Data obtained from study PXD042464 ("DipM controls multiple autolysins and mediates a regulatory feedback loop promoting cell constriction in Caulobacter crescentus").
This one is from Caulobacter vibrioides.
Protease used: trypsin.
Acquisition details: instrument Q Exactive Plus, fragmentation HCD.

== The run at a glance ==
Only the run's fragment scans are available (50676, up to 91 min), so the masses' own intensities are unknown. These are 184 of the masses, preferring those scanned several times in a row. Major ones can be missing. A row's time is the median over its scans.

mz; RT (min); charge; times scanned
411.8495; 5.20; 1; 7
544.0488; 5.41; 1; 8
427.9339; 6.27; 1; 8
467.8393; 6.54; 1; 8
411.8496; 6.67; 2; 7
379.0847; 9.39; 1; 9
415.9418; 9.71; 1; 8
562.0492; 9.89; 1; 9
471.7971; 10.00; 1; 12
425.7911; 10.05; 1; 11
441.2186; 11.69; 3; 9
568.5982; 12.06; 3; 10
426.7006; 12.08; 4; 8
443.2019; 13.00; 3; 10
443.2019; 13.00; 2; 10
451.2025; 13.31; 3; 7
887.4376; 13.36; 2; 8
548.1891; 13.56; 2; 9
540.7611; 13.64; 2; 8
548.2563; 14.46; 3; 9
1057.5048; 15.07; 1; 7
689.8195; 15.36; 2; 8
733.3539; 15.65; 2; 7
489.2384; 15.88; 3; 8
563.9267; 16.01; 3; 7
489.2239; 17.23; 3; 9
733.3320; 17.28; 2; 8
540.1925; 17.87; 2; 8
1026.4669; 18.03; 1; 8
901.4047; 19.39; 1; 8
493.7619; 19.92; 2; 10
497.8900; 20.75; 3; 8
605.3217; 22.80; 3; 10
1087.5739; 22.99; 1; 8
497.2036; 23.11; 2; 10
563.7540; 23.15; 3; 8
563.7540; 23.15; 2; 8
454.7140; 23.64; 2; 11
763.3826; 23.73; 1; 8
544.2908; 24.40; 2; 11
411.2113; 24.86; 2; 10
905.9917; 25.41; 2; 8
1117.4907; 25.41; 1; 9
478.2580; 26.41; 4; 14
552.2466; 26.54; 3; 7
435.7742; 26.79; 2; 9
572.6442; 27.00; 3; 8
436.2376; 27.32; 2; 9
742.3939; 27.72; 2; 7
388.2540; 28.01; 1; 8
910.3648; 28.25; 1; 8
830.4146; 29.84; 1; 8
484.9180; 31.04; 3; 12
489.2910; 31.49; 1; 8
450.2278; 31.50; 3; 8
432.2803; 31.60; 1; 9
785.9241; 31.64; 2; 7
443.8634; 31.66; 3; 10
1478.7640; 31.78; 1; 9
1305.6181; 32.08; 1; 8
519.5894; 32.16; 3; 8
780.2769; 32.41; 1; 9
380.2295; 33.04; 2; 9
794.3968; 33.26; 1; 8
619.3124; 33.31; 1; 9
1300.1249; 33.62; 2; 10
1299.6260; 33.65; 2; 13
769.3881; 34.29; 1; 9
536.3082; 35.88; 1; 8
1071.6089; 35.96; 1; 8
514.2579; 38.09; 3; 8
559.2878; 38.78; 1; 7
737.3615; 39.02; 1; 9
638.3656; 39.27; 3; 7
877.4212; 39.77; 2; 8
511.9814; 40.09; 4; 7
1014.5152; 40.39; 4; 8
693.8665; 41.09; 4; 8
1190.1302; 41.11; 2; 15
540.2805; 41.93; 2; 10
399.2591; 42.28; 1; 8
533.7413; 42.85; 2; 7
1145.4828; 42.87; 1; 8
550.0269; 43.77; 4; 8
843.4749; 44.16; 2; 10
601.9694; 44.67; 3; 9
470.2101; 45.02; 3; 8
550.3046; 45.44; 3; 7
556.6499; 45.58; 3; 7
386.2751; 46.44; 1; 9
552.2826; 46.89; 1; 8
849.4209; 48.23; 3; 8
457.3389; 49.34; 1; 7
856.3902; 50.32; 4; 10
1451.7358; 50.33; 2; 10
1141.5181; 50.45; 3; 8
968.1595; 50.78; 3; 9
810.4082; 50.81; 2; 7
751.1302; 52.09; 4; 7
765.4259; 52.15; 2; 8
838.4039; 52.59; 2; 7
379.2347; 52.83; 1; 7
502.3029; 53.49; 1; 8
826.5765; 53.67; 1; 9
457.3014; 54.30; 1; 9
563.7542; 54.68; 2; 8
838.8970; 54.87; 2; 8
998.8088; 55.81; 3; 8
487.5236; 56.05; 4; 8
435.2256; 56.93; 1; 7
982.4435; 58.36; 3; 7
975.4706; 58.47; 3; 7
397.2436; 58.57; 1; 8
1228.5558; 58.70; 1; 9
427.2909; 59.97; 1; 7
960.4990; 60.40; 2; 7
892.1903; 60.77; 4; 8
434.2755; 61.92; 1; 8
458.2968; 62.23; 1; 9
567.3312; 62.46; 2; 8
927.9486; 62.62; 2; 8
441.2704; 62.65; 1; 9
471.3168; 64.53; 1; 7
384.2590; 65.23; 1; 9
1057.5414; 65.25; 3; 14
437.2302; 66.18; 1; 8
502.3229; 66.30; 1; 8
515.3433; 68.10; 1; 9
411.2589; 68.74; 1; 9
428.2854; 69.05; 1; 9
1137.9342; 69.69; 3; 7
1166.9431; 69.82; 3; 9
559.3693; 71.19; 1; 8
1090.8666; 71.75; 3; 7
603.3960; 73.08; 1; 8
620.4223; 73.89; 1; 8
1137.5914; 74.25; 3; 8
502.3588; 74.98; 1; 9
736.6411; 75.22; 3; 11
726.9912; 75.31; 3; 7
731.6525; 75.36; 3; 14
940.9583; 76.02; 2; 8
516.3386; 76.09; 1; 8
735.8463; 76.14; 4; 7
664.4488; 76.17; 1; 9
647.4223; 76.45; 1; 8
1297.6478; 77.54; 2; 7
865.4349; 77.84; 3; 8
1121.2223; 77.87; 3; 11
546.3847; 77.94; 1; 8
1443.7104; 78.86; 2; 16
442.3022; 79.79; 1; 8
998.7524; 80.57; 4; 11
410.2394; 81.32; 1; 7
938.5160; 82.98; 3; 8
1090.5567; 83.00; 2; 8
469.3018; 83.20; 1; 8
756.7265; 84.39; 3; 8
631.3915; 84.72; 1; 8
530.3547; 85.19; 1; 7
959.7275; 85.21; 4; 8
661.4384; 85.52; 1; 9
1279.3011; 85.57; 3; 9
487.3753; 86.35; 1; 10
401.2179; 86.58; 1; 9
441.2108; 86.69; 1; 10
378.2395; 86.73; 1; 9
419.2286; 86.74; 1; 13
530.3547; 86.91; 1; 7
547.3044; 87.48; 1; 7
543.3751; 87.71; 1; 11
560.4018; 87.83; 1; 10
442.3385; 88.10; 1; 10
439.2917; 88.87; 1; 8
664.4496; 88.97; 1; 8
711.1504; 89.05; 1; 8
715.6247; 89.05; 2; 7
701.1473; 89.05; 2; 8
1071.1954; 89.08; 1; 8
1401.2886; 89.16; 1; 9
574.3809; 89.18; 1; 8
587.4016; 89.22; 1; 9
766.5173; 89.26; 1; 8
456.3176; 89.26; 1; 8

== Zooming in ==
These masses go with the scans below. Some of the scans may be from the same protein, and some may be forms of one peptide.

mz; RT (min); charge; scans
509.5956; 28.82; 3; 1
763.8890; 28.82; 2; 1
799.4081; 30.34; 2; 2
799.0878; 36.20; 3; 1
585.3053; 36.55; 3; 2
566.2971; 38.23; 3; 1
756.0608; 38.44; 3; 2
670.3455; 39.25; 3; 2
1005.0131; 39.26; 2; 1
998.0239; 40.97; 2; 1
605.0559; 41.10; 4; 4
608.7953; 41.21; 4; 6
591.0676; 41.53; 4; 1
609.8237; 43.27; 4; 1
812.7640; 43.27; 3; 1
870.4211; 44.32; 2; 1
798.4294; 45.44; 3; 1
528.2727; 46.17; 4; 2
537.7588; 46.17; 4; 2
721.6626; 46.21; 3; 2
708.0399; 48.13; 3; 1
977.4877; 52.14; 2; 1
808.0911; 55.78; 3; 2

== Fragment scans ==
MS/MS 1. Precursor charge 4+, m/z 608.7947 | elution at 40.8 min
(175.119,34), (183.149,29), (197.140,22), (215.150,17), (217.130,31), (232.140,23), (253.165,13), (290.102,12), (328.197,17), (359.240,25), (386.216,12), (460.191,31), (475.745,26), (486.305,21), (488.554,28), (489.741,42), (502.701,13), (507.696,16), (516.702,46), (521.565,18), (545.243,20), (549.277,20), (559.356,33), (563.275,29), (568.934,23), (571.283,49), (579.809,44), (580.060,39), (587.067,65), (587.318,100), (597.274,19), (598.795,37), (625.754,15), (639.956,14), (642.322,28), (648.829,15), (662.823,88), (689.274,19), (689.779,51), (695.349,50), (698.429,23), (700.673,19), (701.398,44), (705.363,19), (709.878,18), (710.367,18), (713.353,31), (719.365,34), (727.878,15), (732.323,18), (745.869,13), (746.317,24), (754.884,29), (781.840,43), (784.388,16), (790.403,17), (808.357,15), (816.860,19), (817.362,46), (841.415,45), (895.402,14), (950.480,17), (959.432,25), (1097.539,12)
Rank 1: not identified

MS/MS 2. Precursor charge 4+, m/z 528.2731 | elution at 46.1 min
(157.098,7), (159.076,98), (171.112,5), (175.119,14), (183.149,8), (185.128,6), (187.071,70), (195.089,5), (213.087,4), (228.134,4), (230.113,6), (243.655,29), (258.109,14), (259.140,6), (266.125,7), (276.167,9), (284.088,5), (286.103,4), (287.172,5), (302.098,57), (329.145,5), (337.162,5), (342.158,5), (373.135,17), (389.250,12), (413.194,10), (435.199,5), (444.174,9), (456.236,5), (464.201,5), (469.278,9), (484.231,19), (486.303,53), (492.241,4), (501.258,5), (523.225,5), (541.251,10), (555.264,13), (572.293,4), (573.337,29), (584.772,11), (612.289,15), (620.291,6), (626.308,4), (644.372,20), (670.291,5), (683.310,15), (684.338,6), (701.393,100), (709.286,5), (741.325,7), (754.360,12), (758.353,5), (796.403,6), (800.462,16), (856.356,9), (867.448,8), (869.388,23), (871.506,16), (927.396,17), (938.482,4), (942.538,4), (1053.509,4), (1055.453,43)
Rank 1: DADAAAGHFAQIAAVGASPITR (0.99)
Protein: Soluble lytic murein transglycosylase SdpA (sdpA, A0A0H3C7P1)
Ion assignments:
(157.098,7) (internal VG), (159.076,98) (a2), (171.112,5) (internal AV), (175.119,14) (y1), (183.149,8) (?), (185.128,6) (internal IA), (187.071,70) (b2), (195.089,5) (internal GH), (213.087,4) (?), (228.134,4) (internal AVG), (230.113,6) (?), (243.655,29) (y4 2+), (258.109,14) (internal ADA), (259.140,6) (y2-NH3), (266.125,7) (internal AGH), (276.167,9) (y2), (284.088,5) (b3-H2O), (286.103,4) (?), (287.172,5) (y5 2+), (302.098,57) (b3), (329.145,5) (internal ADAA), (337.162,5) (internal AAGH), (342.158,5) (internal GHF), (373.135,17) (b4), (389.250,12) (y3), (413.194,10) (internal AGHF), (435.199,5) (?), (444.174,9) (b5), (456.236,5) (?), (464.201,5) (b10 2+), (469.278,9) (y4-NH3), (484.231,19) (internal HFAQ), (486.303,53) (y4), (492.241,4) (?), (501.258,5) (?), (523.225,5) (?), (541.251,10) (?), (555.264,13) (?), (572.293,4) (?), (573.337,29) (y5), (584.772,11) (b12 2+), (612.289,15) (?), (620.291,6) (b13 2+), (626.308,4) (?), (644.372,20) (y6), (670.291,5) (?), (683.310,15) (?), (684.338,6) (?), (701.393,100) (y7), (709.286,5) (b8), (741.325,7) (?), (754.360,12) (?), (758.353,5) (?), (796.403,6) (?), (800.462,16) (y8), (856.356,9) (b9), (867.448,8) (?), (869.388,23) (?), (871.506,16) (y9), (927.396,17) (b10), (938.482,4) (?), (942.538,4) (y10), (1053.509,4) (?), (1055.453,43) (b11)

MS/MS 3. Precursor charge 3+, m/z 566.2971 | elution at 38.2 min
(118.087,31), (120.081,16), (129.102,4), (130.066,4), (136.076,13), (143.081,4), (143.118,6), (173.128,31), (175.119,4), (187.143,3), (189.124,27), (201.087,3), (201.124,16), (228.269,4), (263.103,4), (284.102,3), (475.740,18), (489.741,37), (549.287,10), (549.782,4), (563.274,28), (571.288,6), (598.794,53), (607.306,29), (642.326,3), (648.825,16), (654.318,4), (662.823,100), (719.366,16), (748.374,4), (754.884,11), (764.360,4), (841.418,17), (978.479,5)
Rank 1: LRDADAAAGHFAQIAAV (0.99)
Protein: Soluble lytic murein transglycosylase SdpA (sdpA, A0A0H3C7P1)
Ion assignments:
(118.087,31) (y1), (120.081,16) (F immonium), (129.102,4) (?), (130.066,4) (?), (136.076,13) (?), (143.081,4) (internal AA), (143.118,6) (?), (173.128,31) (?), (175.119,4) (?), (187.143,3) (?), (189.124,27) (y2), (201.087,3) (?), (201.124,16) (?), (228.269,4) (?), (263.103,4) (?), (284.102,3) (?), (475.740,18) (?), (489.741,37) (b10 2+), (549.287,10) (?), (549.782,4) (?), (563.274,28) (b11 2+), (571.288,6) (b5), (598.794,53) (b12 2+), (607.306,29) (?), (642.326,3) (b6), (648.825,16) (?), (654.318,4) (b13-NH3 2+), (662.823,100) (b13 2+), (719.366,16) (b14 2+), (748.374,4) (?), (754.884,11) (b15 2+), (764.360,4) (?), (841.418,17) (b9), (978.479,5) (b10)

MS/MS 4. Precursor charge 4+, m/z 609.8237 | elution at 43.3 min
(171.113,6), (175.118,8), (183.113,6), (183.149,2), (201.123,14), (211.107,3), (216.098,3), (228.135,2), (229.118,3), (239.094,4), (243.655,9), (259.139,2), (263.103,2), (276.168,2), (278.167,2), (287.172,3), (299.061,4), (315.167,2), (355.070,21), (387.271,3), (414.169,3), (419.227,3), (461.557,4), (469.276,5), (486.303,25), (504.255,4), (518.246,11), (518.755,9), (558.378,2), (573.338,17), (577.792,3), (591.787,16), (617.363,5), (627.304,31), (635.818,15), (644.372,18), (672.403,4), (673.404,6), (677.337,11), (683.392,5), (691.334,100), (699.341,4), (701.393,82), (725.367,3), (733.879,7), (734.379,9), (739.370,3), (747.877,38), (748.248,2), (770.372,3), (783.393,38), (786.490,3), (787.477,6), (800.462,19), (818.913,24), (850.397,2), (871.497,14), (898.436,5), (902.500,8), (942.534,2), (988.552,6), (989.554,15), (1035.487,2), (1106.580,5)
Rank 1: (+57.02)-LRDADAAAGHFAQIAAVGASPITR (0.40); or LRDAD(+57.02)AAAGHFAQIAAVGASPITR (0.20); or LRD(+57.02)ADAAAGHFAQIAAVGASPITR (0.20)
Protein: Soluble lytic murein transglycosylase SdpA (sdpA, A0A0H3C7P1), if the peptide is right
Ion assignments, taking the likeliest candidate:
(171.113,6) (b1), (175.118,8) (y1), (183.113,6) (?), (183.149,2) (?), (201.123,14) (?), (211.107,3) (?), (216.098,3) (internal GAS), (228.135,2) (internal AVG), (229.118,3) (?), (239.094,4) (?), (243.655,9) (y4 2+), (259.139,2) (y2-NH3), (263.103,2) (?), (276.168,2) (y2), (278.167,2) (y5-H2O 2+), (287.172,3) (y5 2+), (299.061,4) (?), (315.167,2) (internal VGAS), (355.070,21) (?), (387.271,3) (?), (414.169,3) (?), (419.227,3) (?), (461.557,4) (?), (469.276,5) (y4-NH3), (486.303,25) (y4), (504.255,4) (?), (518.246,11) (b10 2+), (518.755,9) (?), (558.378,2) (?), (573.338,17) (y5), (577.792,3) (?), (591.787,16) (b11 2+), (617.363,5) (?), (627.304,31) (b12 2+), (635.818,15) (?), (644.372,18) (y6), (672.403,4) (?), (673.404,6) (?), (677.337,11) (?), (683.392,5) (?), (691.334,100) (b13 2+), (699.341,4) (b6), (701.393,82) (y7), (725.367,3) (?), (733.879,7) (?), (734.379,9) (?), (739.370,3) (?), (747.877,38) (b14 2+), (748.248,2) (?), (770.372,3) (b7), (783.393,38) (b15 2+), (786.490,3) (?), (787.477,6) (?), (800.462,19) (y8), (818.913,24) (b16 2+), (850.397,2) (?), (871.497,14) (y9), (898.436,5) (b9), (902.500,8) (?), (942.534,2) (y10), (988.552,6) (?), (989.554,15) (?), (1035.487,2) (b10), (1106.580,5) (?)

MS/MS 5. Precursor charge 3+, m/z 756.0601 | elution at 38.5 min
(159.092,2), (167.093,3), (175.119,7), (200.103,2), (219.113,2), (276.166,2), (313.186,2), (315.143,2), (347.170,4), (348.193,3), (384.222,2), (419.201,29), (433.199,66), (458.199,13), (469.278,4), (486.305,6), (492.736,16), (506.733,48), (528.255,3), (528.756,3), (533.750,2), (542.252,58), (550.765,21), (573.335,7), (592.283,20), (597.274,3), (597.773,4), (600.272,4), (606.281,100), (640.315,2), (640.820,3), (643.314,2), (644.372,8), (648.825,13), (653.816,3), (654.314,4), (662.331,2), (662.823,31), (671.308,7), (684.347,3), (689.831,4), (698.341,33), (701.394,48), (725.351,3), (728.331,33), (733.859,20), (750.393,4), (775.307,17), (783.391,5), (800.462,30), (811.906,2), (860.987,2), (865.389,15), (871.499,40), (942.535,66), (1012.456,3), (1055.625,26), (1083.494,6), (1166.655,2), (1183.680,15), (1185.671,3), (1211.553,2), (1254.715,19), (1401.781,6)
Relative to scan 2, the neutral mass is about 156.10 Da heavier. Recurring here: scan 2's y2, y4, y5, y6, y7, y8, y9 and y10. Shifted by that mass: scan 2's b3 to 458.20 (b4 here), b5 to 600.27 (b6 here), b8 to 865.39 (b9 here), b9 to 1012.46 (b10 here), b10 to 1083.49 (b11 here).
Rank 1: RDADAAAGHFAQIAAVGASPITR (0.99)
Protein: Soluble lytic murein transglycosylase SdpA (sdpA, A0A0H3C7P1)
Ion assignments:
(159.092,2) (?), (167.093,3) (?), (175.119,7) (y1), (200.103,2) (internal AQ), (219.113,2) (internal FA), (276.166,2) (y2), (313.186,2) (internal AQI), (315.143,2) (?), (347.170,4) (internal FAQ), (348.193,3) (?), (384.222,2) (internal AQIA), (419.201,29) (?), (433.199,66) (b9 2+), (458.199,13) (b4), (469.278,4) (y4-NH3), (486.305,6) (y4), (492.736,16) (?), (506.733,48) (b10 2+), (528.255,3) (?), (528.756,3) (?), (533.750,2) (?), (542.252,58) (b11 2+), (550.765,21) (?), (573.335,7) (y5), (592.283,20) (?), (597.274,3) (b12-H2O 2+), (597.773,4) (b12-NH3 2+), (600.272,4) (b6), (606.281,100) (b12 2+), (640.315,2) (?), (640.820,3) (?), (643.314,2) (a7), (644.372,8) (y6), (648.825,13) (?), (653.816,3) (b13-H2O 2+), (654.314,4) (b13-NH3 2+), (662.331,2) (?), (662.823,31) (b13 2+), (671.308,7) (b7), (684.347,3) (?), (689.831,4) (b14-NH3 2+), (698.341,33) (b14 2+), (701.394,48) (y7), (725.351,3) (b15-NH3 2+), (728.331,33) (b8), (733.859,20) (b15 2+), (750.393,4) (?), (775.307,17) (?), (783.391,5) (b16 2+), (800.462,30) (y8), (811.906,2) (b17 2+), (860.987,2) (?), (865.389,15) (b9), (871.499,40) (y9), (942.535,66) (y10), (1012.456,3) (b10), (1055.625,26) (y11), (1083.494,6) (b11), (1166.655,2) (y12-NH3), (1183.680,15) (y12), (1185.671,3) (?), (1211.553,2) (b12), (1254.715,19) (y13), (1401.781,6) (y14)

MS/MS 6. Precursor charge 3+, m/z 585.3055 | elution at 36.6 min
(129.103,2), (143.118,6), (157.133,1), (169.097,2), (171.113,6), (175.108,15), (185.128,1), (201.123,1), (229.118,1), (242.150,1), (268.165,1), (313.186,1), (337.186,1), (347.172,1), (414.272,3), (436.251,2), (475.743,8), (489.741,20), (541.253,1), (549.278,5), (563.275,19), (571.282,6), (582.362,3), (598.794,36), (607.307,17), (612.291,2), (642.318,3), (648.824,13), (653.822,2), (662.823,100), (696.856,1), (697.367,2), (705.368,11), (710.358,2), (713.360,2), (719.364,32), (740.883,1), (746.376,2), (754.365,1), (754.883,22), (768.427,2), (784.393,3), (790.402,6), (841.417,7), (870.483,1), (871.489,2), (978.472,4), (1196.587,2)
Compared with scan 3, the neutral mass is about 57.03 Da heavier. Recurring here: that scan's b9, b10, b10 2+, b11 2+, b12 2+, b13 2+, b14 2+ and b15 2+. Shifted by that mass: scan 3's y1 to 175.11 (y2 here).
Rank 1: LRDADAAAGHFAQIAAVG (0.99)
Protein: Soluble lytic murein transglycosylase SdpA (sdpA, A0A0H3C7P1)
Ion assignments:
(129.103,2) (?), (143.118,6) (internal AV-CO), (157.133,1) (internal IA-CO), (169.097,2) (?), (171.113,6) (internal AV), (175.108,15) (y2), (185.128,1) (internal IA), (201.123,1) (?), (229.118,1) (?), (242.150,1) (internal QI), (268.165,1) (?), (313.186,1) (internal AQI), (337.186,1) (?), (347.172,1) (internal FAQ), (414.272,3) (?), (436.251,2) (?), (475.743,8) (?), (489.741,20) (b10 2+), (541.253,1) (?), (549.278,5) (?), (563.275,19) (b11 2+), (571.282,6) (b5), (582.362,3) (?), (598.794,36) (b12 2+), (607.307,17) (?), (612.291,2) (?), (642.318,3) (b6), (648.824,13) (?), (653.822,2) (b13-H2O 2+), (662.823,100) (b13 2+), (696.856,1) (?), (697.367,2) (?), (705.368,11) (?), (710.358,2) (b14-H2O 2+), (713.360,2) (b7), (719.364,32) (b14 2+), (740.883,1) (?), (746.376,2) (b15-NH3 2+), (754.365,1) (?), (754.883,22) (b15 2+), (768.427,2) (?), (784.393,3) (b8), (790.402,6) (b16 2+), (841.417,7) (b9), (870.483,1) (?), (871.489,2) (?), (978.472,4) (b10), (1196.587,2) (b12)

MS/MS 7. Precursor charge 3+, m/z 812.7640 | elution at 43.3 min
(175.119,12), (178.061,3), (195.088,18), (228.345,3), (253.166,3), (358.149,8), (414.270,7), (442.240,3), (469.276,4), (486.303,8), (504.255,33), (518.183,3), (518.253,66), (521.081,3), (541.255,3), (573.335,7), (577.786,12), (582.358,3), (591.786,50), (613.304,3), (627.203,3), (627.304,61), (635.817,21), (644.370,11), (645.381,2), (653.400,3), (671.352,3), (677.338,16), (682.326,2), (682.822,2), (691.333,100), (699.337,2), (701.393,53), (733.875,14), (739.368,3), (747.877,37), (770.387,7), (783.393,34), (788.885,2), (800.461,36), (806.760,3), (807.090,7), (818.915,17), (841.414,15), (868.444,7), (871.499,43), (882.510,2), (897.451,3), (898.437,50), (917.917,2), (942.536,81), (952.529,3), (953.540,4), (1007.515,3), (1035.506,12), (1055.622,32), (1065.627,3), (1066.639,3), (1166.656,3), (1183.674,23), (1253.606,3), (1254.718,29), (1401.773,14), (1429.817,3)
Relative to scan 5, the neutral mass is about 170.11 Da heavier. Recurring here: that scan's y7, y8, y9, y10, y11, y12, y13 and y14. Moved by the same mass, divided by the ion's charge: that scan's b6 to 770.39 (b7 here), b7 to 841.41 (b8 here), b8 to 898.44 (b9 here), b9 to 1035.51 (b10 here), b9 2+ to 518.25 (b10 2+ here).
Rank 1: LRD(+57.02)ADAAAGHFAQIAAVGASPITR (0.60); or LRDAD(+57.02)AAAGHFAQIAAVGASPITR (0.05); or (+57.02)-LRDADAAAGHFAQIAAVGASPITR (0.05)
Protein: Soluble lytic murein transglycosylase SdpA (sdpA, A0A0H3C7P1), if the peptide is right
Ion assignments, taking the likeliest candidate:
(175.119,12) (y1), (178.061,3) (?), (195.088,18) (internal GH), (228.345,3) (?), (253.166,3) (b2-NH3), (358.149,8) (?), (414.270,7) (?), (442.240,3) (b3), (469.276,4) (y4-NH3), (486.303,8) (y4), (504.255,33) (?), (518.183,3) (?), (518.253,66) (b10 2+), (521.081,3) (?), (541.255,3) (?), (573.335,7) (y5), (577.786,12) (?), (582.358,3) (?), (591.786,50) (b11 2+), (613.304,3) (?), (627.203,3) (?), (627.304,61) (b12 2+), (635.817,21) (?), (644.370,11) (y6), (645.381,2) (?), (653.400,3) (?), (671.352,3) (?), (677.338,16) (?), (682.326,2) (?), (682.822,2) (b13-NH3 2+), (691.333,100) (b13 2+), (699.337,2) (b6), (701.393,53) (y7), (733.875,14) (?), (739.368,3) (b14-NH3 2+), (747.877,37) (b14 2+), (770.387,7) (b7), (783.393,34) (b15 2+), (788.885,2) (?), (800.461,36) (y8), (806.760,3) (p-H2O 3+), (807.090,7) (p-NH3 3+), (818.915,17) (b16 2+), (841.414,15) (b8), (868.444,7) (b17 2+), (871.499,43) (y9), (882.510,2) (?), (897.451,3) (?), (898.437,50) (b9), (917.917,2) (?), (942.536,81) (y10), (952.529,3) (?), (953.540,4) (?), (1007.515,3) (?), (1035.506,12) (b10), (1055.622,32) (y11), (1065.627,3) (?), (1066.639,3) (?), (1166.656,3) (y12-NH3), (1183.674,23) (y12), (1253.606,3) (b12), (1254.718,29) (y13), (1401.773,14) (y14), (1429.817,3) (?)

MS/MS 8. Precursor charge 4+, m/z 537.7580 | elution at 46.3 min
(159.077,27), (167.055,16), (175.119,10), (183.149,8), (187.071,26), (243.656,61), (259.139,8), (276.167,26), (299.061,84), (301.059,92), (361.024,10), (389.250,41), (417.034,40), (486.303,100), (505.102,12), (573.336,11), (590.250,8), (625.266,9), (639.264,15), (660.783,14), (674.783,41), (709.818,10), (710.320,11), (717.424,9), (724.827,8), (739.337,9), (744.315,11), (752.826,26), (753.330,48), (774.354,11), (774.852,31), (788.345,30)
Rank 1: DADAAAGHFAQIAAVGASPITR, carrying a calcium ion in place of two protons (+37.947 Da) at an undetermined site (0.40)
Protein: Soluble lytic murein transglycosylase SdpA (sdpA, A0A0H3C7P1), if the peptide is right
Ion assignments:
(159.077,27) (a2), (167.055,16) (?), (175.119,10) (y1), (183.149,8) (?), (187.071,26) (b2), (243.656,61) (y4 2+), (259.139,8) (y2-NH3), (276.167,26) (y2), (299.061,84) (?), (301.059,92) (?), (361.024,10) (?), (389.250,41) (y3), (417.034,40) (?), (486.303,100) (y4), (505.102,12) (?), (573.336,11) (y5), (590.250,8) (?), (625.266,9) (?), (639.264,15) (b13 2+), (660.783,14) (?), (674.783,41) (b14 2+), (709.818,10) (?), (710.320,11) (?), (717.424,9) (?), (724.827,8) (?), (739.337,9) (?), (744.315,11) (b16-NH3 2+), (752.826,26) (b16 2+), (753.330,48) (?), (774.354,11) (?), (774.852,31) (?), (788.345,30) (b17 2+)

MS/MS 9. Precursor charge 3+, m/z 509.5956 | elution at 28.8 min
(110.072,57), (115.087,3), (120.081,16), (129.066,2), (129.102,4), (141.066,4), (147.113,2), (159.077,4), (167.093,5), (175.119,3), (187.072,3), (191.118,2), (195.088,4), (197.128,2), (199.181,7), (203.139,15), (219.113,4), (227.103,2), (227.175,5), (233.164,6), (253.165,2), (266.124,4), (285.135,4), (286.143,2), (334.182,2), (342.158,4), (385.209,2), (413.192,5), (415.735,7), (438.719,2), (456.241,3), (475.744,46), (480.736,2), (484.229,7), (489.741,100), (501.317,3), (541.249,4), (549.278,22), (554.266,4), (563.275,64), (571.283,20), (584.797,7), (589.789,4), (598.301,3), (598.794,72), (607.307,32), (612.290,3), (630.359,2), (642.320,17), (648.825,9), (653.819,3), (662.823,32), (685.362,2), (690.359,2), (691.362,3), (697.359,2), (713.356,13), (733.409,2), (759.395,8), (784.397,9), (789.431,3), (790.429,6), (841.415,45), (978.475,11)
Relative to scan 3, this peptide measures about 170.10 Da lighter. Recurring here: scan 3's b5, b6, b9, b10, b10 2+, b11 2+, b12 2+ and b13 2+.
Rank 1: LRDADAAAGHFAQIA (0.99)
Protein: Soluble lytic murein transglycosylase SdpA (sdpA, A0A0H3C7P1)
Ion assignments:
(110.072,57) (H immonium), (115.087,3) (?), (120.081,16) (F immonium), (129.066,2) (internal AG), (129.102,4) (?), (141.066,4) (?), (147.113,2) (?), (159.077,4) (internal DA-CO), (167.093,5) (internal GH-CO), (175.119,3) (?), (187.072,3) (internal DA), (191.118,2) (internal FA-CO), (195.088,4) (internal GH), (197.128,2) (?), (199.181,7) (?), (203.139,15) (y2), (219.113,4) (internal FA), (227.103,2) (?), (227.175,5) (?), (233.164,6) (?), (253.165,2) (b2-NH3), (266.124,4) (internal AGH), (285.135,4) (internal HF), (286.143,2) (b5 2+), (334.182,2) (?), (342.158,4) (internal GHF), (385.209,2) (y4-NH3), (413.192,5) (internal AGHF), (415.735,7) (?), (438.719,2) (?), (456.241,3) (?), (475.744,46) (?), (480.736,2) (b10-H2O 2+), (484.229,7) (internal HFAQ), (489.741,100) (b10 2+), (501.317,3) (?), (541.249,4) (?), (549.278,22) (?), (554.266,4) (?), (563.275,64) (b11 2+), (571.283,20) (b5), (584.797,7) (?), (589.789,4) (b12-H2O 2+), (598.301,3) (?), (598.794,72) (b12 2+), (607.307,32) (?), (612.290,3) (?), (630.359,2) (?), (642.320,17) (b6), (648.825,9) (?), (653.819,3) (b13-H2O 2+), (662.823,32) (b13 2+), (685.362,2) (a7), (690.359,2) (?), (691.362,3) (?), (697.359,2) (?), (713.356,13) (b7), (733.409,2) (?), (759.395,8) (?), (784.397,9) (b8), (789.431,3) (?), (790.429,6) (?), (841.415,45) (b9), (978.475,11) (b10)

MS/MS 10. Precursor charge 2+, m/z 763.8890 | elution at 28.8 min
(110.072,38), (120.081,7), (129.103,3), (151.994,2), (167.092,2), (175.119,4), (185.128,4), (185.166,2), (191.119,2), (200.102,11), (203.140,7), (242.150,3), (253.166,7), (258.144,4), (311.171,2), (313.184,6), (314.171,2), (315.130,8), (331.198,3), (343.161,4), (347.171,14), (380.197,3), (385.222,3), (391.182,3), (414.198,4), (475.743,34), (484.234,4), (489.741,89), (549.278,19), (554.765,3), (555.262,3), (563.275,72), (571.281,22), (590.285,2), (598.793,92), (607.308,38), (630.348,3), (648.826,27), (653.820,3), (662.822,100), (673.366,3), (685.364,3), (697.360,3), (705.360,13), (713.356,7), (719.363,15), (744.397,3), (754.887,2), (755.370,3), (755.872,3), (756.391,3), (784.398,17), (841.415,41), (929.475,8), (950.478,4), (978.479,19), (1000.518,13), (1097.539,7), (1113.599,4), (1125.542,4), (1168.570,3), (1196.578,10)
The same neutral mass as scan 9, at another charge and at about the same time. Shared peaks include that scan's b8, b9, b10, b10 2+, b11 2+, b12 2+, b13 2+ and y2.
Rank 1: LRDADAAAGHFAQIA (0.99)
Protein: Soluble lytic murein transglycosylase SdpA (sdpA, A0A0H3C7P1)
Ion assignments:
(110.072,38) (H immonium), (120.081,7) (F immonium), (129.103,3) (?), (151.994,2) (?), (167.092,2) (?), (175.119,4) (?), (185.128,4) (y2-H2O), (185.166,2) (?), (191.119,2) (?), (200.102,11) (internal AQ), (203.140,7) (y2), (242.150,3) (internal QI), (253.166,7) (b2-NH3), (258.144,4) (?), (311.171,2) (?), (313.184,6) (y3-H2O), (314.171,2) (y3-NH3), (315.130,8) (?), (331.198,3) (y3), (343.161,4) (?), (347.171,14) (internal FAQ), (380.197,3) (?), (385.222,3) (b3), (391.182,3) (?), (414.198,4) (?), (475.743,34) (?), (484.234,4) (?), (489.741,89) (b10 2+), (549.278,19) (?), (554.765,3) (b11-NH3 2+), (555.262,3) (b11-NH3 2+ iso1), (563.275,72) (b11 2+), (571.281,22) (b5), (590.285,2) (b12-NH3 2+), (598.793,92) (b12 2+), (607.308,38) (?), (630.348,3) (?), (648.826,27) (?), (653.820,3) (b13-H2O 2+), (662.822,100) (b13 2+), (673.366,3) (?), (685.364,3) (a7), (697.360,3) (?), (705.360,13) (?), (713.356,7) (b7), (719.363,15) (b14 2+), (744.397,3) (?), (754.887,2) (p-H2O 2+), (755.370,3) (p-NH3 2+), (755.872,3) (p-NH3 2+ iso1), (756.391,3) (?), (784.398,17) (b8), (841.415,41) (b9), (929.475,8) (?), (950.478,4) (a10), (978.479,19) (b10), (1000.518,13) (?), (1097.539,7) (?), (1113.599,4) (?), (1125.542,4) (b11), (1168.570,3) (?), (1196.578,10) (b12)

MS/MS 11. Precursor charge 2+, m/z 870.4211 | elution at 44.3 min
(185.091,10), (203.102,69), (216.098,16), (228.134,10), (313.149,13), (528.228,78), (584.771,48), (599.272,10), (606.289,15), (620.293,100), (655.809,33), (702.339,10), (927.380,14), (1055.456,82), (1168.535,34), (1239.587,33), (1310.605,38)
Compared with scan 2, this peptide measures about 370.24 Da lighter. Recurring here: that scan's b10, b11, b12 2+ and b13 2+. Shifted by that mass: scan 2's y5 to 203.10 (y2 here).
Rank 1: DADAAAGHFAQIAAVGASP (0.90)
Protein: Soluble lytic murein transglycosylase SdpA (sdpA, A0A0H3C7P1)
Ion assignments:
(185.091,10) (y2-H2O), (203.102,69) (y2), (216.098,16) (internal GAS), (228.134,10) (internal AVG), (313.149,13) (y4-H2O), (528.228,78) (b11 2+), (584.771,48) (b12 2+), (599.272,10) (?), (606.289,15) (?), (620.293,100) (b13 2+), (655.809,33) (b14 2+), (702.339,10) (?), (927.380,14) (b10), (1055.456,82) (b11), (1168.535,34) (b12), (1239.587,33) (b13), (1310.605,38) (b14)

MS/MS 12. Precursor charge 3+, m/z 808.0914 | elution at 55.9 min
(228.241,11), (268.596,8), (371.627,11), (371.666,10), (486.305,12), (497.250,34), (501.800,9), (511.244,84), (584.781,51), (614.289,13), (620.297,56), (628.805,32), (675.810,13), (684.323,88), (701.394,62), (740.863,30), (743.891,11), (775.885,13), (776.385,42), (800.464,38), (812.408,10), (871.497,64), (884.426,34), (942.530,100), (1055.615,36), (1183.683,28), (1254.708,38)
Rank 1: not identified

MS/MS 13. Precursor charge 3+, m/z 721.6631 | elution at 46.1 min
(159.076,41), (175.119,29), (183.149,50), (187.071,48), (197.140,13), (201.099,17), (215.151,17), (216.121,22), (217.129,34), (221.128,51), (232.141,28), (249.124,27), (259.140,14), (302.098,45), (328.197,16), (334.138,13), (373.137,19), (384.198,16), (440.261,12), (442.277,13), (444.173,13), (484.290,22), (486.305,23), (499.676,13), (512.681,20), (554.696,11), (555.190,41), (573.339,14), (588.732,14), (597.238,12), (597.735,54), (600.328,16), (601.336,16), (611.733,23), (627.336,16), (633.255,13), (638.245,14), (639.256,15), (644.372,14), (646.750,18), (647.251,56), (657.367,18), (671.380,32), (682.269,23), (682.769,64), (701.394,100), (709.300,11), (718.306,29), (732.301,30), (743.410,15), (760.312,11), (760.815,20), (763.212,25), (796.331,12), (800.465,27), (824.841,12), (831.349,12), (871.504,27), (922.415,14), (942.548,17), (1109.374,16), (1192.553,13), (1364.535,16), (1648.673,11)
Rank 1: unknown

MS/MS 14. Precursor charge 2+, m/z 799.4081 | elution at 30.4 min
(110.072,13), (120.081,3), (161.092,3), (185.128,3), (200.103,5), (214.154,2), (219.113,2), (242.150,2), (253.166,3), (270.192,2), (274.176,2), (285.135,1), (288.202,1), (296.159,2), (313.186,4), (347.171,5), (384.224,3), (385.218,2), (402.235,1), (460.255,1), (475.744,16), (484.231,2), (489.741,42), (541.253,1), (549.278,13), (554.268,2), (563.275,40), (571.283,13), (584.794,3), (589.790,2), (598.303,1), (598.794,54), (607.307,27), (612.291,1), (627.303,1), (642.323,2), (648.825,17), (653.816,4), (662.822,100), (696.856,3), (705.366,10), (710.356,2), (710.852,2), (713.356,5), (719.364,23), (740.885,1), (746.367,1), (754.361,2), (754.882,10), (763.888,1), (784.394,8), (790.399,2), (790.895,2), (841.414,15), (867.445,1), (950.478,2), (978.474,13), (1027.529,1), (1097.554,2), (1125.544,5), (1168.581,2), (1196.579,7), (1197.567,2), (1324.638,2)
Relative to scan 9, the neutral mass is about 71.04 Da heavier. Recurring here: scan 9's b7, b8, b9, b10, b10 2+, b11 2+, b12 2+ and b13 2+. Shifted by that mass: scan 9's y2 to 274.18 (y3 here).
Rank 1: LRDADAAAGHFAQIAA (0.99)
Protein: Soluble lytic murein transglycosylase SdpA (sdpA, A0A0H3C7P1)
Ion assignments:
(110.072,13) (H immonium), (120.081,3) (F immonium), (161.092,3) (y2), (185.128,3) (internal IA), (200.103,5) (internal AQ), (214.154,2) (internal QI-CO), (219.113,2) (internal FA), (242.150,2) (internal QI), (253.166,3) (b2-NH3), (270.192,2) (b2), (274.176,2) (y3), (285.135,1) (internal HF), (288.202,1) (?), (296.159,2) (?), (313.186,4) (internal AQI), (347.171,5) (internal FAQ), (384.224,3) (y4-H2O), (385.218,2) (b3), (402.235,1) (y4), (460.255,1) (internal FAQI), (475.744,16) (?), (484.231,2) (internal HFAQ), (489.741,42) (b10 2+), (541.253,1) (?), (549.278,13) (?), (554.268,2) (b11-H2O 2+), (563.275,40) (b11 2+), (571.283,13) (b5), (584.794,3) (?), (589.790,2) (b12-H2O 2+), (598.303,1) (?), (598.794,54) (b12 2+), (607.307,27) (y13 2+), (612.291,1) (?), (627.303,1) (?), (642.323,2) (b6), (648.825,17) (?), (653.816,4) (b13-H2O 2+), (662.822,100) (b13 2+), (696.856,3) (?), (705.366,10) (?), (710.356,2) (b14-H2O 2+), (710.852,2) (b14-NH3 2+), (713.356,5) (b7), (719.364,23) (b14 2+), (740.885,1) (?), (746.367,1) (b15-NH3 2+), (754.361,2) (?), (754.882,10) (b15 2+), (763.888,1) (?), (784.394,8) (b8), (790.399,2) (p-H2O 2+), (790.895,2) (p-NH3 2+), (841.414,15) (b9), (867.445,1) (?), (950.478,2) (a10), (978.474,13) (b10), (1027.529,1) (y11), (1097.554,2) (a11), (1125.544,5) (b11), (1168.581,2) (a12), (1196.579,7) (b12), (1197.567,2) (?), (1324.638,2) (b13)

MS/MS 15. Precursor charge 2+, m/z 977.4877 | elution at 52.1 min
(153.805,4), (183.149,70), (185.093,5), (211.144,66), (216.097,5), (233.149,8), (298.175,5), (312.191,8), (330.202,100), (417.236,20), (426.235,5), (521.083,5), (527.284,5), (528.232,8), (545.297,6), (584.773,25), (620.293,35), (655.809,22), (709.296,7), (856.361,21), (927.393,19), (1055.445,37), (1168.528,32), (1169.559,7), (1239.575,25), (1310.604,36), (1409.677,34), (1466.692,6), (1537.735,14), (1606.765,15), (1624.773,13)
Against scan 2, the neutral mass is about 156.10 Da lighter. Shared peaks include that scan's b8, b9, b10, b11, b12 2+ and b13 2+. Shifted by that mass: that scan's y3 to 233.15 (y2 here), y4 to 330.20 (y3 here), y5 to 417.24 (y4 here), y7 to 545.30 (y6 here).
Rank 1: DADAAAGHFAQIAAVGASPIT (0.99)
Protein: Soluble lytic murein transglycosylase SdpA (sdpA, A0A0H3C7P1)
Ion assignments:
(153.805,4) (?), (183.149,70) (internal PI-CO), (185.093,5) (internal SP), (211.144,66) (internal PI), (216.097,5) (internal GAS), (233.149,8) (y2), (298.175,5) (internal SPI), (312.191,8) (y3-H2O), (330.202,100) (y3), (417.236,20) (y4), (426.235,5) (?), (521.083,5) (?), (527.284,5) (y6-H2O), (528.232,8) (b11 2+), (545.297,6) (y6), (584.773,25) (b12 2+), (620.293,35) (b13 2+), (655.809,22) (b14 2+), (709.296,7) (b8), (856.361,21) (b9), (927.393,19) (b10), (1055.445,37) (b11), (1168.528,32) (b12), (1169.559,7) (?), (1239.575,25) (b13), (1310.604,36) (b14), (1409.677,34) (b15), (1466.692,6) (b16), (1537.735,14) (b17), (1606.765,15) (b18-H2O), (1624.773,13) (b18)

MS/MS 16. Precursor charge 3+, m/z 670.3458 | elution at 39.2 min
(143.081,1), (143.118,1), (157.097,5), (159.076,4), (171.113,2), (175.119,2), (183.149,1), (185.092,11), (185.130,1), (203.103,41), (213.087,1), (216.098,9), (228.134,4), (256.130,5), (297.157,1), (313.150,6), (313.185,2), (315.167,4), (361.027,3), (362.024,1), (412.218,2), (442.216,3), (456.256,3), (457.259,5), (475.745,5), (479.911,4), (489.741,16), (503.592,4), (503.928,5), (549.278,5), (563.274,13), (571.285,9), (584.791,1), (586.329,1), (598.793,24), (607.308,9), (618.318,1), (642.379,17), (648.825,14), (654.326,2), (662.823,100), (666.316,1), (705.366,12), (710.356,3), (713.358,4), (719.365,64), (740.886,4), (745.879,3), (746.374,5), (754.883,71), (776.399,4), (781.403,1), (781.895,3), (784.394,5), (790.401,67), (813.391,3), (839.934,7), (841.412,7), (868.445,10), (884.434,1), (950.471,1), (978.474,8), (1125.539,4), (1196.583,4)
Compared with scan 6, this peptide measures about 255.12 Da heavier. The peaks in common include scan 6's b10 2+, b11 2+, b12, b12 2+, b13 2+, b14 2+, b15 2+ and b16 2+.
Rank 1: LRDADAAAGHFAQIAAVGASP (0.99)
Protein: Soluble lytic murein transglycosylase SdpA (sdpA, A0A0H3C7P1)
Ion assignments:
(143.081,1) (internal AA), (143.118,1) (internal AV-CO), (157.097,5) (internal VG), (159.076,4) (internal AS), (171.113,2) (internal AV), (175.119,2) (?), (183.149,1) (?), (185.092,11) (y2-H2O), (185.130,1) (internal IA), (203.103,41) (y2), (213.087,1) (?), (216.098,9) (internal GAS), (228.134,4) (internal AVG), (256.130,5) (y3-H2O), (297.157,1) (?), (313.150,6) (y4-H2O), (313.185,2) (internal AQI), (315.167,4) (internal VGAS), (361.027,3) (?), (362.024,1) (?), (412.218,2) (y5-H2O), (442.216,3) (?), (456.256,3) (b4), (457.259,5) (?), (475.745,5) (?), (479.911,4) (?), (489.741,16) (b10 2+), (503.592,4) (?), (503.928,5) (?), (549.278,5) (?), (563.274,13) (b11 2+), (571.285,9) (b5), (584.791,1) (?), (586.329,1) (?), (598.793,24) (b12 2+), (607.308,9) (?), (618.318,1) (?), (642.379,17) (?), (648.825,14) (?), (654.326,2) (?), (662.823,100) (b13 2+), (666.316,1) (?), (705.366,12) (?), (710.356,3) (b14-H2O 2+), (713.358,4) (b7), (719.365,64) (b14 2+), (740.886,4) (?), (745.879,3) (b15-H2O 2+), (746.374,5) (b15-NH3 2+), (754.883,71) (b15 2+), (776.399,4) (?), (781.403,1) (b16-H2O 2+), (781.895,3) (b16-NH3 2+), (784.394,5) (b8), (790.401,67) (b16 2+), (813.391,3) (?), (839.934,7) (b17 2+), (841.412,7) (b9), (868.445,10) (b18 2+), (884.434,1) (?), (950.471,1) (?), (978.474,8) (b10), (1125.539,4) (b11), (1196.583,4) (b12)

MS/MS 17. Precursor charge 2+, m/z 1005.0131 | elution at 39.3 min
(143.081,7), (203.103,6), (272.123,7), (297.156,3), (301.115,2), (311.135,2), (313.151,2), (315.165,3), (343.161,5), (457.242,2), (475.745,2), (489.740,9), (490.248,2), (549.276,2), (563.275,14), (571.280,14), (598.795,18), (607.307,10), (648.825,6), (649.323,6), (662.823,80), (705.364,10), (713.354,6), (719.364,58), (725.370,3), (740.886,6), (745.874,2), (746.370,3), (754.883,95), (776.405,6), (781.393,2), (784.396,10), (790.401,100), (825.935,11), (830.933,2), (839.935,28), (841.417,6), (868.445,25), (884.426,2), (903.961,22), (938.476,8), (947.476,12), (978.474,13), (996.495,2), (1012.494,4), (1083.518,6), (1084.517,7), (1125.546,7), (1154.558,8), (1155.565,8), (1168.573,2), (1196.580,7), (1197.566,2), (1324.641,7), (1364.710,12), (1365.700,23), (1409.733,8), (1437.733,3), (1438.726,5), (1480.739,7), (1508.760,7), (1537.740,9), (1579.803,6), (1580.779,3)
The same neutral mass as scan 16, in a different charge state and at about the same time. Shared peaks include that scan's b12 2+, b13 2+, b14 2+, b15 2+, b16 2+, b17 2+, b18 2+ and y2.
Rank 1: LRDADAAAGHFAQIAAVGASP (0.99)
Protein: Soluble lytic murein transglycosylase SdpA (sdpA, A0A0H3C7P1)
Ion assignments:
(143.081,7) (internal AA), (203.103,6) (y2), (272.123,7) (?), (297.156,3) (?), (301.115,2) (?), (311.135,2) (?), (313.151,2) (y4-H2O), (315.165,3) (internal VGAS), (343.161,5) (?), (457.242,2) (?), (475.745,2) (?), (489.740,9) (b10 2+), (490.248,2) (?), (549.276,2) (?), (563.275,14) (b11 2+), (571.280,14) (b5), (598.795,18) (b12 2+), (607.307,10) (?), (648.825,6) (?), (649.323,6) (?), (662.823,80) (b13 2+), (705.364,10) (?), (713.354,6) (b7), (719.364,58) (b14 2+), (725.370,3) (?), (740.886,6) (?), (745.874,2) (b15-H2O 2+), (746.370,3) (b15-NH3 2+), (754.883,95) (b15 2+), (776.405,6) (?), (781.393,2) (b16-H2O 2+), (784.396,10) (b8), (790.401,100) (b16 2+), (825.935,11) (?), (830.933,2) (b17-H2O 2+), (839.935,28) (b17 2+), (841.417,6) (b9), (868.445,25) (b18 2+), (884.426,2) (?), (903.961,22) (b19 2+), (938.476,8) (b20-H2O 2+), (947.476,12) (b20 2+), (978.474,13) (b10), (996.495,2) (p-NH3 2+), (1012.494,4) (?), (1083.518,6) (?), (1084.517,7) (?), (1125.546,7) (b11), (1154.558,8) (?), (1155.565,8) (?), (1168.573,2) (?), (1196.580,7) (b12), (1197.566,2) (?), (1324.641,7) (b13), (1364.710,12) (?), (1365.700,23) (?), (1409.733,8) (a14), (1437.733,3) (b14), (1438.726,5) (y16), (1480.739,7) (?), (1508.760,7) (b15), (1537.740,9) (?), (1579.803,6) (b16), (1580.779,3) (?)

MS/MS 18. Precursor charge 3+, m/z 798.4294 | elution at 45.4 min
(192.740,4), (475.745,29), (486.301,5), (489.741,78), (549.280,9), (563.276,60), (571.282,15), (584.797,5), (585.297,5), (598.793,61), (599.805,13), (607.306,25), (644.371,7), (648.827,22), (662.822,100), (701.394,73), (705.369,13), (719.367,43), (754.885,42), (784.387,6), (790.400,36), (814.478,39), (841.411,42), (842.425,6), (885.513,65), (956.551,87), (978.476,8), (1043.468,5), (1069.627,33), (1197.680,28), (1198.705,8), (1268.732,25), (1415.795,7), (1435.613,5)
Rank 1: unassigned

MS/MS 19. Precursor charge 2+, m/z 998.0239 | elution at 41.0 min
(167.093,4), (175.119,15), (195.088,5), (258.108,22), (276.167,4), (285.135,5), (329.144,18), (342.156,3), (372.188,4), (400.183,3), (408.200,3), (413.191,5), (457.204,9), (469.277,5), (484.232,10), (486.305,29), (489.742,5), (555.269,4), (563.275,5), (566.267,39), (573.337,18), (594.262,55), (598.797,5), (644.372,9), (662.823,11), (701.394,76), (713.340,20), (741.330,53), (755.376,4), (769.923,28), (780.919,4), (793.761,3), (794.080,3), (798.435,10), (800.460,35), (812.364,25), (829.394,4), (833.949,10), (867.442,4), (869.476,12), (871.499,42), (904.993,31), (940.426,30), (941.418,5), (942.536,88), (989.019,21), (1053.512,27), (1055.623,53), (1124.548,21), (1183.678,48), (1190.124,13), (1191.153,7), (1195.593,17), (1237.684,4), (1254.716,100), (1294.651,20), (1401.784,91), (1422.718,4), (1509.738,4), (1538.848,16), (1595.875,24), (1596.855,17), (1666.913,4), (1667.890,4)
Compared with scan 2, the neutral mass is about 115.03 Da lighter. The peaks in common include that scan's y2, y4, y5, y6, y7, y8, y9 and y10. Shifted by that mass: scan 2's b4 to 258.11 (b3 here), b5 to 329.14 (b4 here), b8 to 594.26 (b7 here), b9 to 741.33 (b8 here), b10 to 812.36 (b9 here).
Rank 1: ADAAAGHFAQIAAVGASPITR (0.99)
Protein: Soluble lytic murein transglycosylase SdpA (sdpA, A0A0H3C7P1)
Ion assignments:
(167.093,4) (internal GH-CO), (175.119,15) (y1), (195.088,5) (internal GH), (258.108,22) (b3), (276.167,4) (y2), (285.135,5) (internal HF), (329.144,18) (b4), (342.156,3) (internal GHF), (372.188,4) (a5), (400.183,3) (b5), (408.200,3) (?), (413.191,5) (internal AGHF), (457.204,9) (b6), (469.277,5) (y4-NH3), (484.232,10) (internal HFAQ), (486.305,29) (y4), (489.742,5) (?), (555.269,4) (?), (563.275,5) (?), (566.267,39) (a7), (573.337,18) (y5), (594.262,55) (b7), (598.797,5) (?), (644.372,9) (y6), (662.823,11) (?), (701.394,76) (y7), (713.340,20) (a8), (741.330,53) (b8), (755.376,4) (b17 2+), (769.923,28) (y15 2+), (780.919,4) (?), (793.761,3) (?), (794.080,3) (?), (798.435,10) (y16 2+), (800.460,35) (y8), (812.364,25) (b9), (829.394,4) (?), (833.949,10) (y17 2+), (867.442,4) (?), (869.476,12) (y18 2+), (871.499,42) (y9), (904.993,31) (y19 2+), (940.426,30) (b10), (941.418,5) (?), (942.536,88) (y10), (989.019,21) (p-H2O 2+), (1053.512,27) (b11), (1055.623,53) (y11), (1124.548,21) (b12), (1183.678,48) (y12), (1190.124,13) (?), (1191.153,7) (?), (1195.593,17) (b13), (1237.684,4) (y13-NH3), (1254.716,100) (y13), (1294.651,20) (b14), (1401.784,91) (y14), (1422.718,4) (b16), (1509.738,4) (b17), (1538.848,16) (y15), (1595.875,24) (y16), (1596.855,17) (?), (1666.913,4) (y17), (1667.890,4) (?)

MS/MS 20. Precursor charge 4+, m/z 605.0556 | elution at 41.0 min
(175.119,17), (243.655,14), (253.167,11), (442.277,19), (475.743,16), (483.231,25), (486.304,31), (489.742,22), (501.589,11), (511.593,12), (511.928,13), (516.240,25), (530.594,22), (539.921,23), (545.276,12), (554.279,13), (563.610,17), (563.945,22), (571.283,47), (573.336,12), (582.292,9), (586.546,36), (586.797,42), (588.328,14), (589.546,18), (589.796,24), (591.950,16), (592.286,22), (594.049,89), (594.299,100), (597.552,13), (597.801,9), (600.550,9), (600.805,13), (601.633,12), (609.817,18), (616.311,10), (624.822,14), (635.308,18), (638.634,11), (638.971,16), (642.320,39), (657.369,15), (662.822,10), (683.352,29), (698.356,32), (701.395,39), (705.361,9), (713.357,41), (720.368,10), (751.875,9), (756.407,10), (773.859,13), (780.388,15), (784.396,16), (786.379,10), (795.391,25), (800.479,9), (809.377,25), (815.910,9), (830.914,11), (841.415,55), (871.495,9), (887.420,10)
Rank 1: none found

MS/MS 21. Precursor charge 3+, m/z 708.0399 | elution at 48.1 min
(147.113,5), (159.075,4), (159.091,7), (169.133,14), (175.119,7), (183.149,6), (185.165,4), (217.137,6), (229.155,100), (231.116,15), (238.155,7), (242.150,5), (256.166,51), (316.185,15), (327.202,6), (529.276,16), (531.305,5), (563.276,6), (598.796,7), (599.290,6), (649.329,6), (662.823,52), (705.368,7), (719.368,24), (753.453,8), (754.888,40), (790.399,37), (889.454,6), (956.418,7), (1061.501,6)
Relative to scan 16, the neutral mass is about 113.08 Da heavier. Shared peaks include scan 16's b11 2+, b12 2+, b13 2+, b14 2+, b15 2+ and b16 2+. Shifted by that mass: scan 16's y2 to 316.19 (y3 here).
Rank 1: LRDADAAAGHFAQIAAVGASPI (0.90)
Protein: Soluble lytic murein transglycosylase SdpA (sdpA, A0A0H3C7P1)
Ion assignments:
(147.113,5) (?), (159.075,4) (internal AS), (159.091,7) (?), (169.133,14) (?), (175.119,7) (?), (183.149,6) (?), (185.165,4) (?), (217.137,6) (?), (229.155,100) (y2), (231.116,15) (?), (238.155,7) (?), (242.150,5) (internal QI), (256.166,51) (internal IAA), (316.185,15) (y3), (327.202,6) (?), (529.276,16) (?), (531.305,5) (?), (563.276,6) (b11 2+), (598.796,7) (b12 2+), (599.290,6) (?), (649.329,6) (?), (662.823,52) (b13 2+), (705.368,7) (y15 2+), (719.368,24) (b14 2+), (753.453,8) (?), (754.888,40) (b15 2+), (790.399,37) (b16 2+), (889.454,6) (?), (956.418,7) (?), (1061.501,6) (?)

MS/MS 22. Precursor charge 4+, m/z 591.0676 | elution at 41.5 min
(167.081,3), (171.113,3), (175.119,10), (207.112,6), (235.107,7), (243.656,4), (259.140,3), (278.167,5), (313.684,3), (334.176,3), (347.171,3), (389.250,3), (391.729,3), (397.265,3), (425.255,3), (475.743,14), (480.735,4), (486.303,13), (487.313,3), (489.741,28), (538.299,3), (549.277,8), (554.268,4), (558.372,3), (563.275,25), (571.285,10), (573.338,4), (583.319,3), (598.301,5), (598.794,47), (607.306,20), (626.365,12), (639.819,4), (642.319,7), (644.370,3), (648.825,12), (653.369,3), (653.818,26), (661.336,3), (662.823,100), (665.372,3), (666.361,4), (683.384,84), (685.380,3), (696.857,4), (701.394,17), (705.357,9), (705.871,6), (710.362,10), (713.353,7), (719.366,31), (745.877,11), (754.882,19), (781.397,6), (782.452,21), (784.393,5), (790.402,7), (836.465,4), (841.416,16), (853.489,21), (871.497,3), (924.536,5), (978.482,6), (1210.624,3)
Rank 1: no peptide assigned

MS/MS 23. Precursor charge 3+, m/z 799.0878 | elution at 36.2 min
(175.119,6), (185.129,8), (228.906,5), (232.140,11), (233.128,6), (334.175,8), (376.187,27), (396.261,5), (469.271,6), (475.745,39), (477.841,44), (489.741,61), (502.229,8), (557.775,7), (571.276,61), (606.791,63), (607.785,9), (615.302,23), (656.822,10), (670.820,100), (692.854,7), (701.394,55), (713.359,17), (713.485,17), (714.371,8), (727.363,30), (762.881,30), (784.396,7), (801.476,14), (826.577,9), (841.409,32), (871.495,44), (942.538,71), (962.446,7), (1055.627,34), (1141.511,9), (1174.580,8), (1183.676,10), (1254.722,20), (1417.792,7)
Rank 1: no confident match

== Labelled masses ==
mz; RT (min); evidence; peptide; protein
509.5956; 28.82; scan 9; LRDADAAAGHFAQIA; sdpA
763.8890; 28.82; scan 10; LRDADAAAGHFAQIA; sdpA
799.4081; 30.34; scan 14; LRDADAAAGHFAQIAA; sdpA
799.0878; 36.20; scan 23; unknown; -
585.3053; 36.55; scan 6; LRDADAAAGHFAQIAAVG; sdpA
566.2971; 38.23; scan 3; LRDADAAAGHFAQIAAV; sdpA
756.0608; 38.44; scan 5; RDADAAAGHFAQIAAVGASPITR; sdpA
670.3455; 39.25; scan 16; LRDADAAAGHFAQIAAVGASP; sdpA
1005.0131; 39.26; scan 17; LRDADAAAGHFAQIAAVGASP; sdpA
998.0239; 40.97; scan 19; ADAAAGHFAQIAAVGASPITR; sdpA
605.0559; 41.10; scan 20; unknown; -
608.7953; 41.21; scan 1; unknown; -
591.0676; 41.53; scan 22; unknown; -
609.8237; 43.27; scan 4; (+57.02)-LRDADAAAGHFAQIAAVGASPITR (only a guess); sdpA, if the peptide is right
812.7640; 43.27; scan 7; LRD(+57.02)ADAAAGHFAQIAAVGASPITR (uncertain); sdpA, if the peptide is right
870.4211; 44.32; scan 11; DADAAAGHFAQIAAVGASP; sdpA
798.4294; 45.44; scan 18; unknown; -
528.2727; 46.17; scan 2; DADAAAGHFAQIAAVGASPITR; sdpA
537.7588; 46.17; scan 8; DADAAAGHFAQIAAVGASPITR and a calcium ion in place of two protons (+37.947 Da), position not fixed by the fragments (only a guess); sdpA, if the peptide is right
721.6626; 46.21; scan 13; unknown; -
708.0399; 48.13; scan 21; LRDADAAAGHFAQIAAVGASPI; sdpA
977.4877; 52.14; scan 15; DADAAAGHFAQIAAVGASPIT; sdpA
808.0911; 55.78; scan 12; unknown; -

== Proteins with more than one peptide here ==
- Scans 2, 3, 5, 6, 9, 10, 11, 14, 15, 16, 17, 19 and 21: 11 peptides of Soluble lytic murein transglycosylase SdpA (sdpA, A0A0H3C7P1). These scans cover residues 353-376 of its 699 residues. Scans 4, 7 and 8 may belong here too.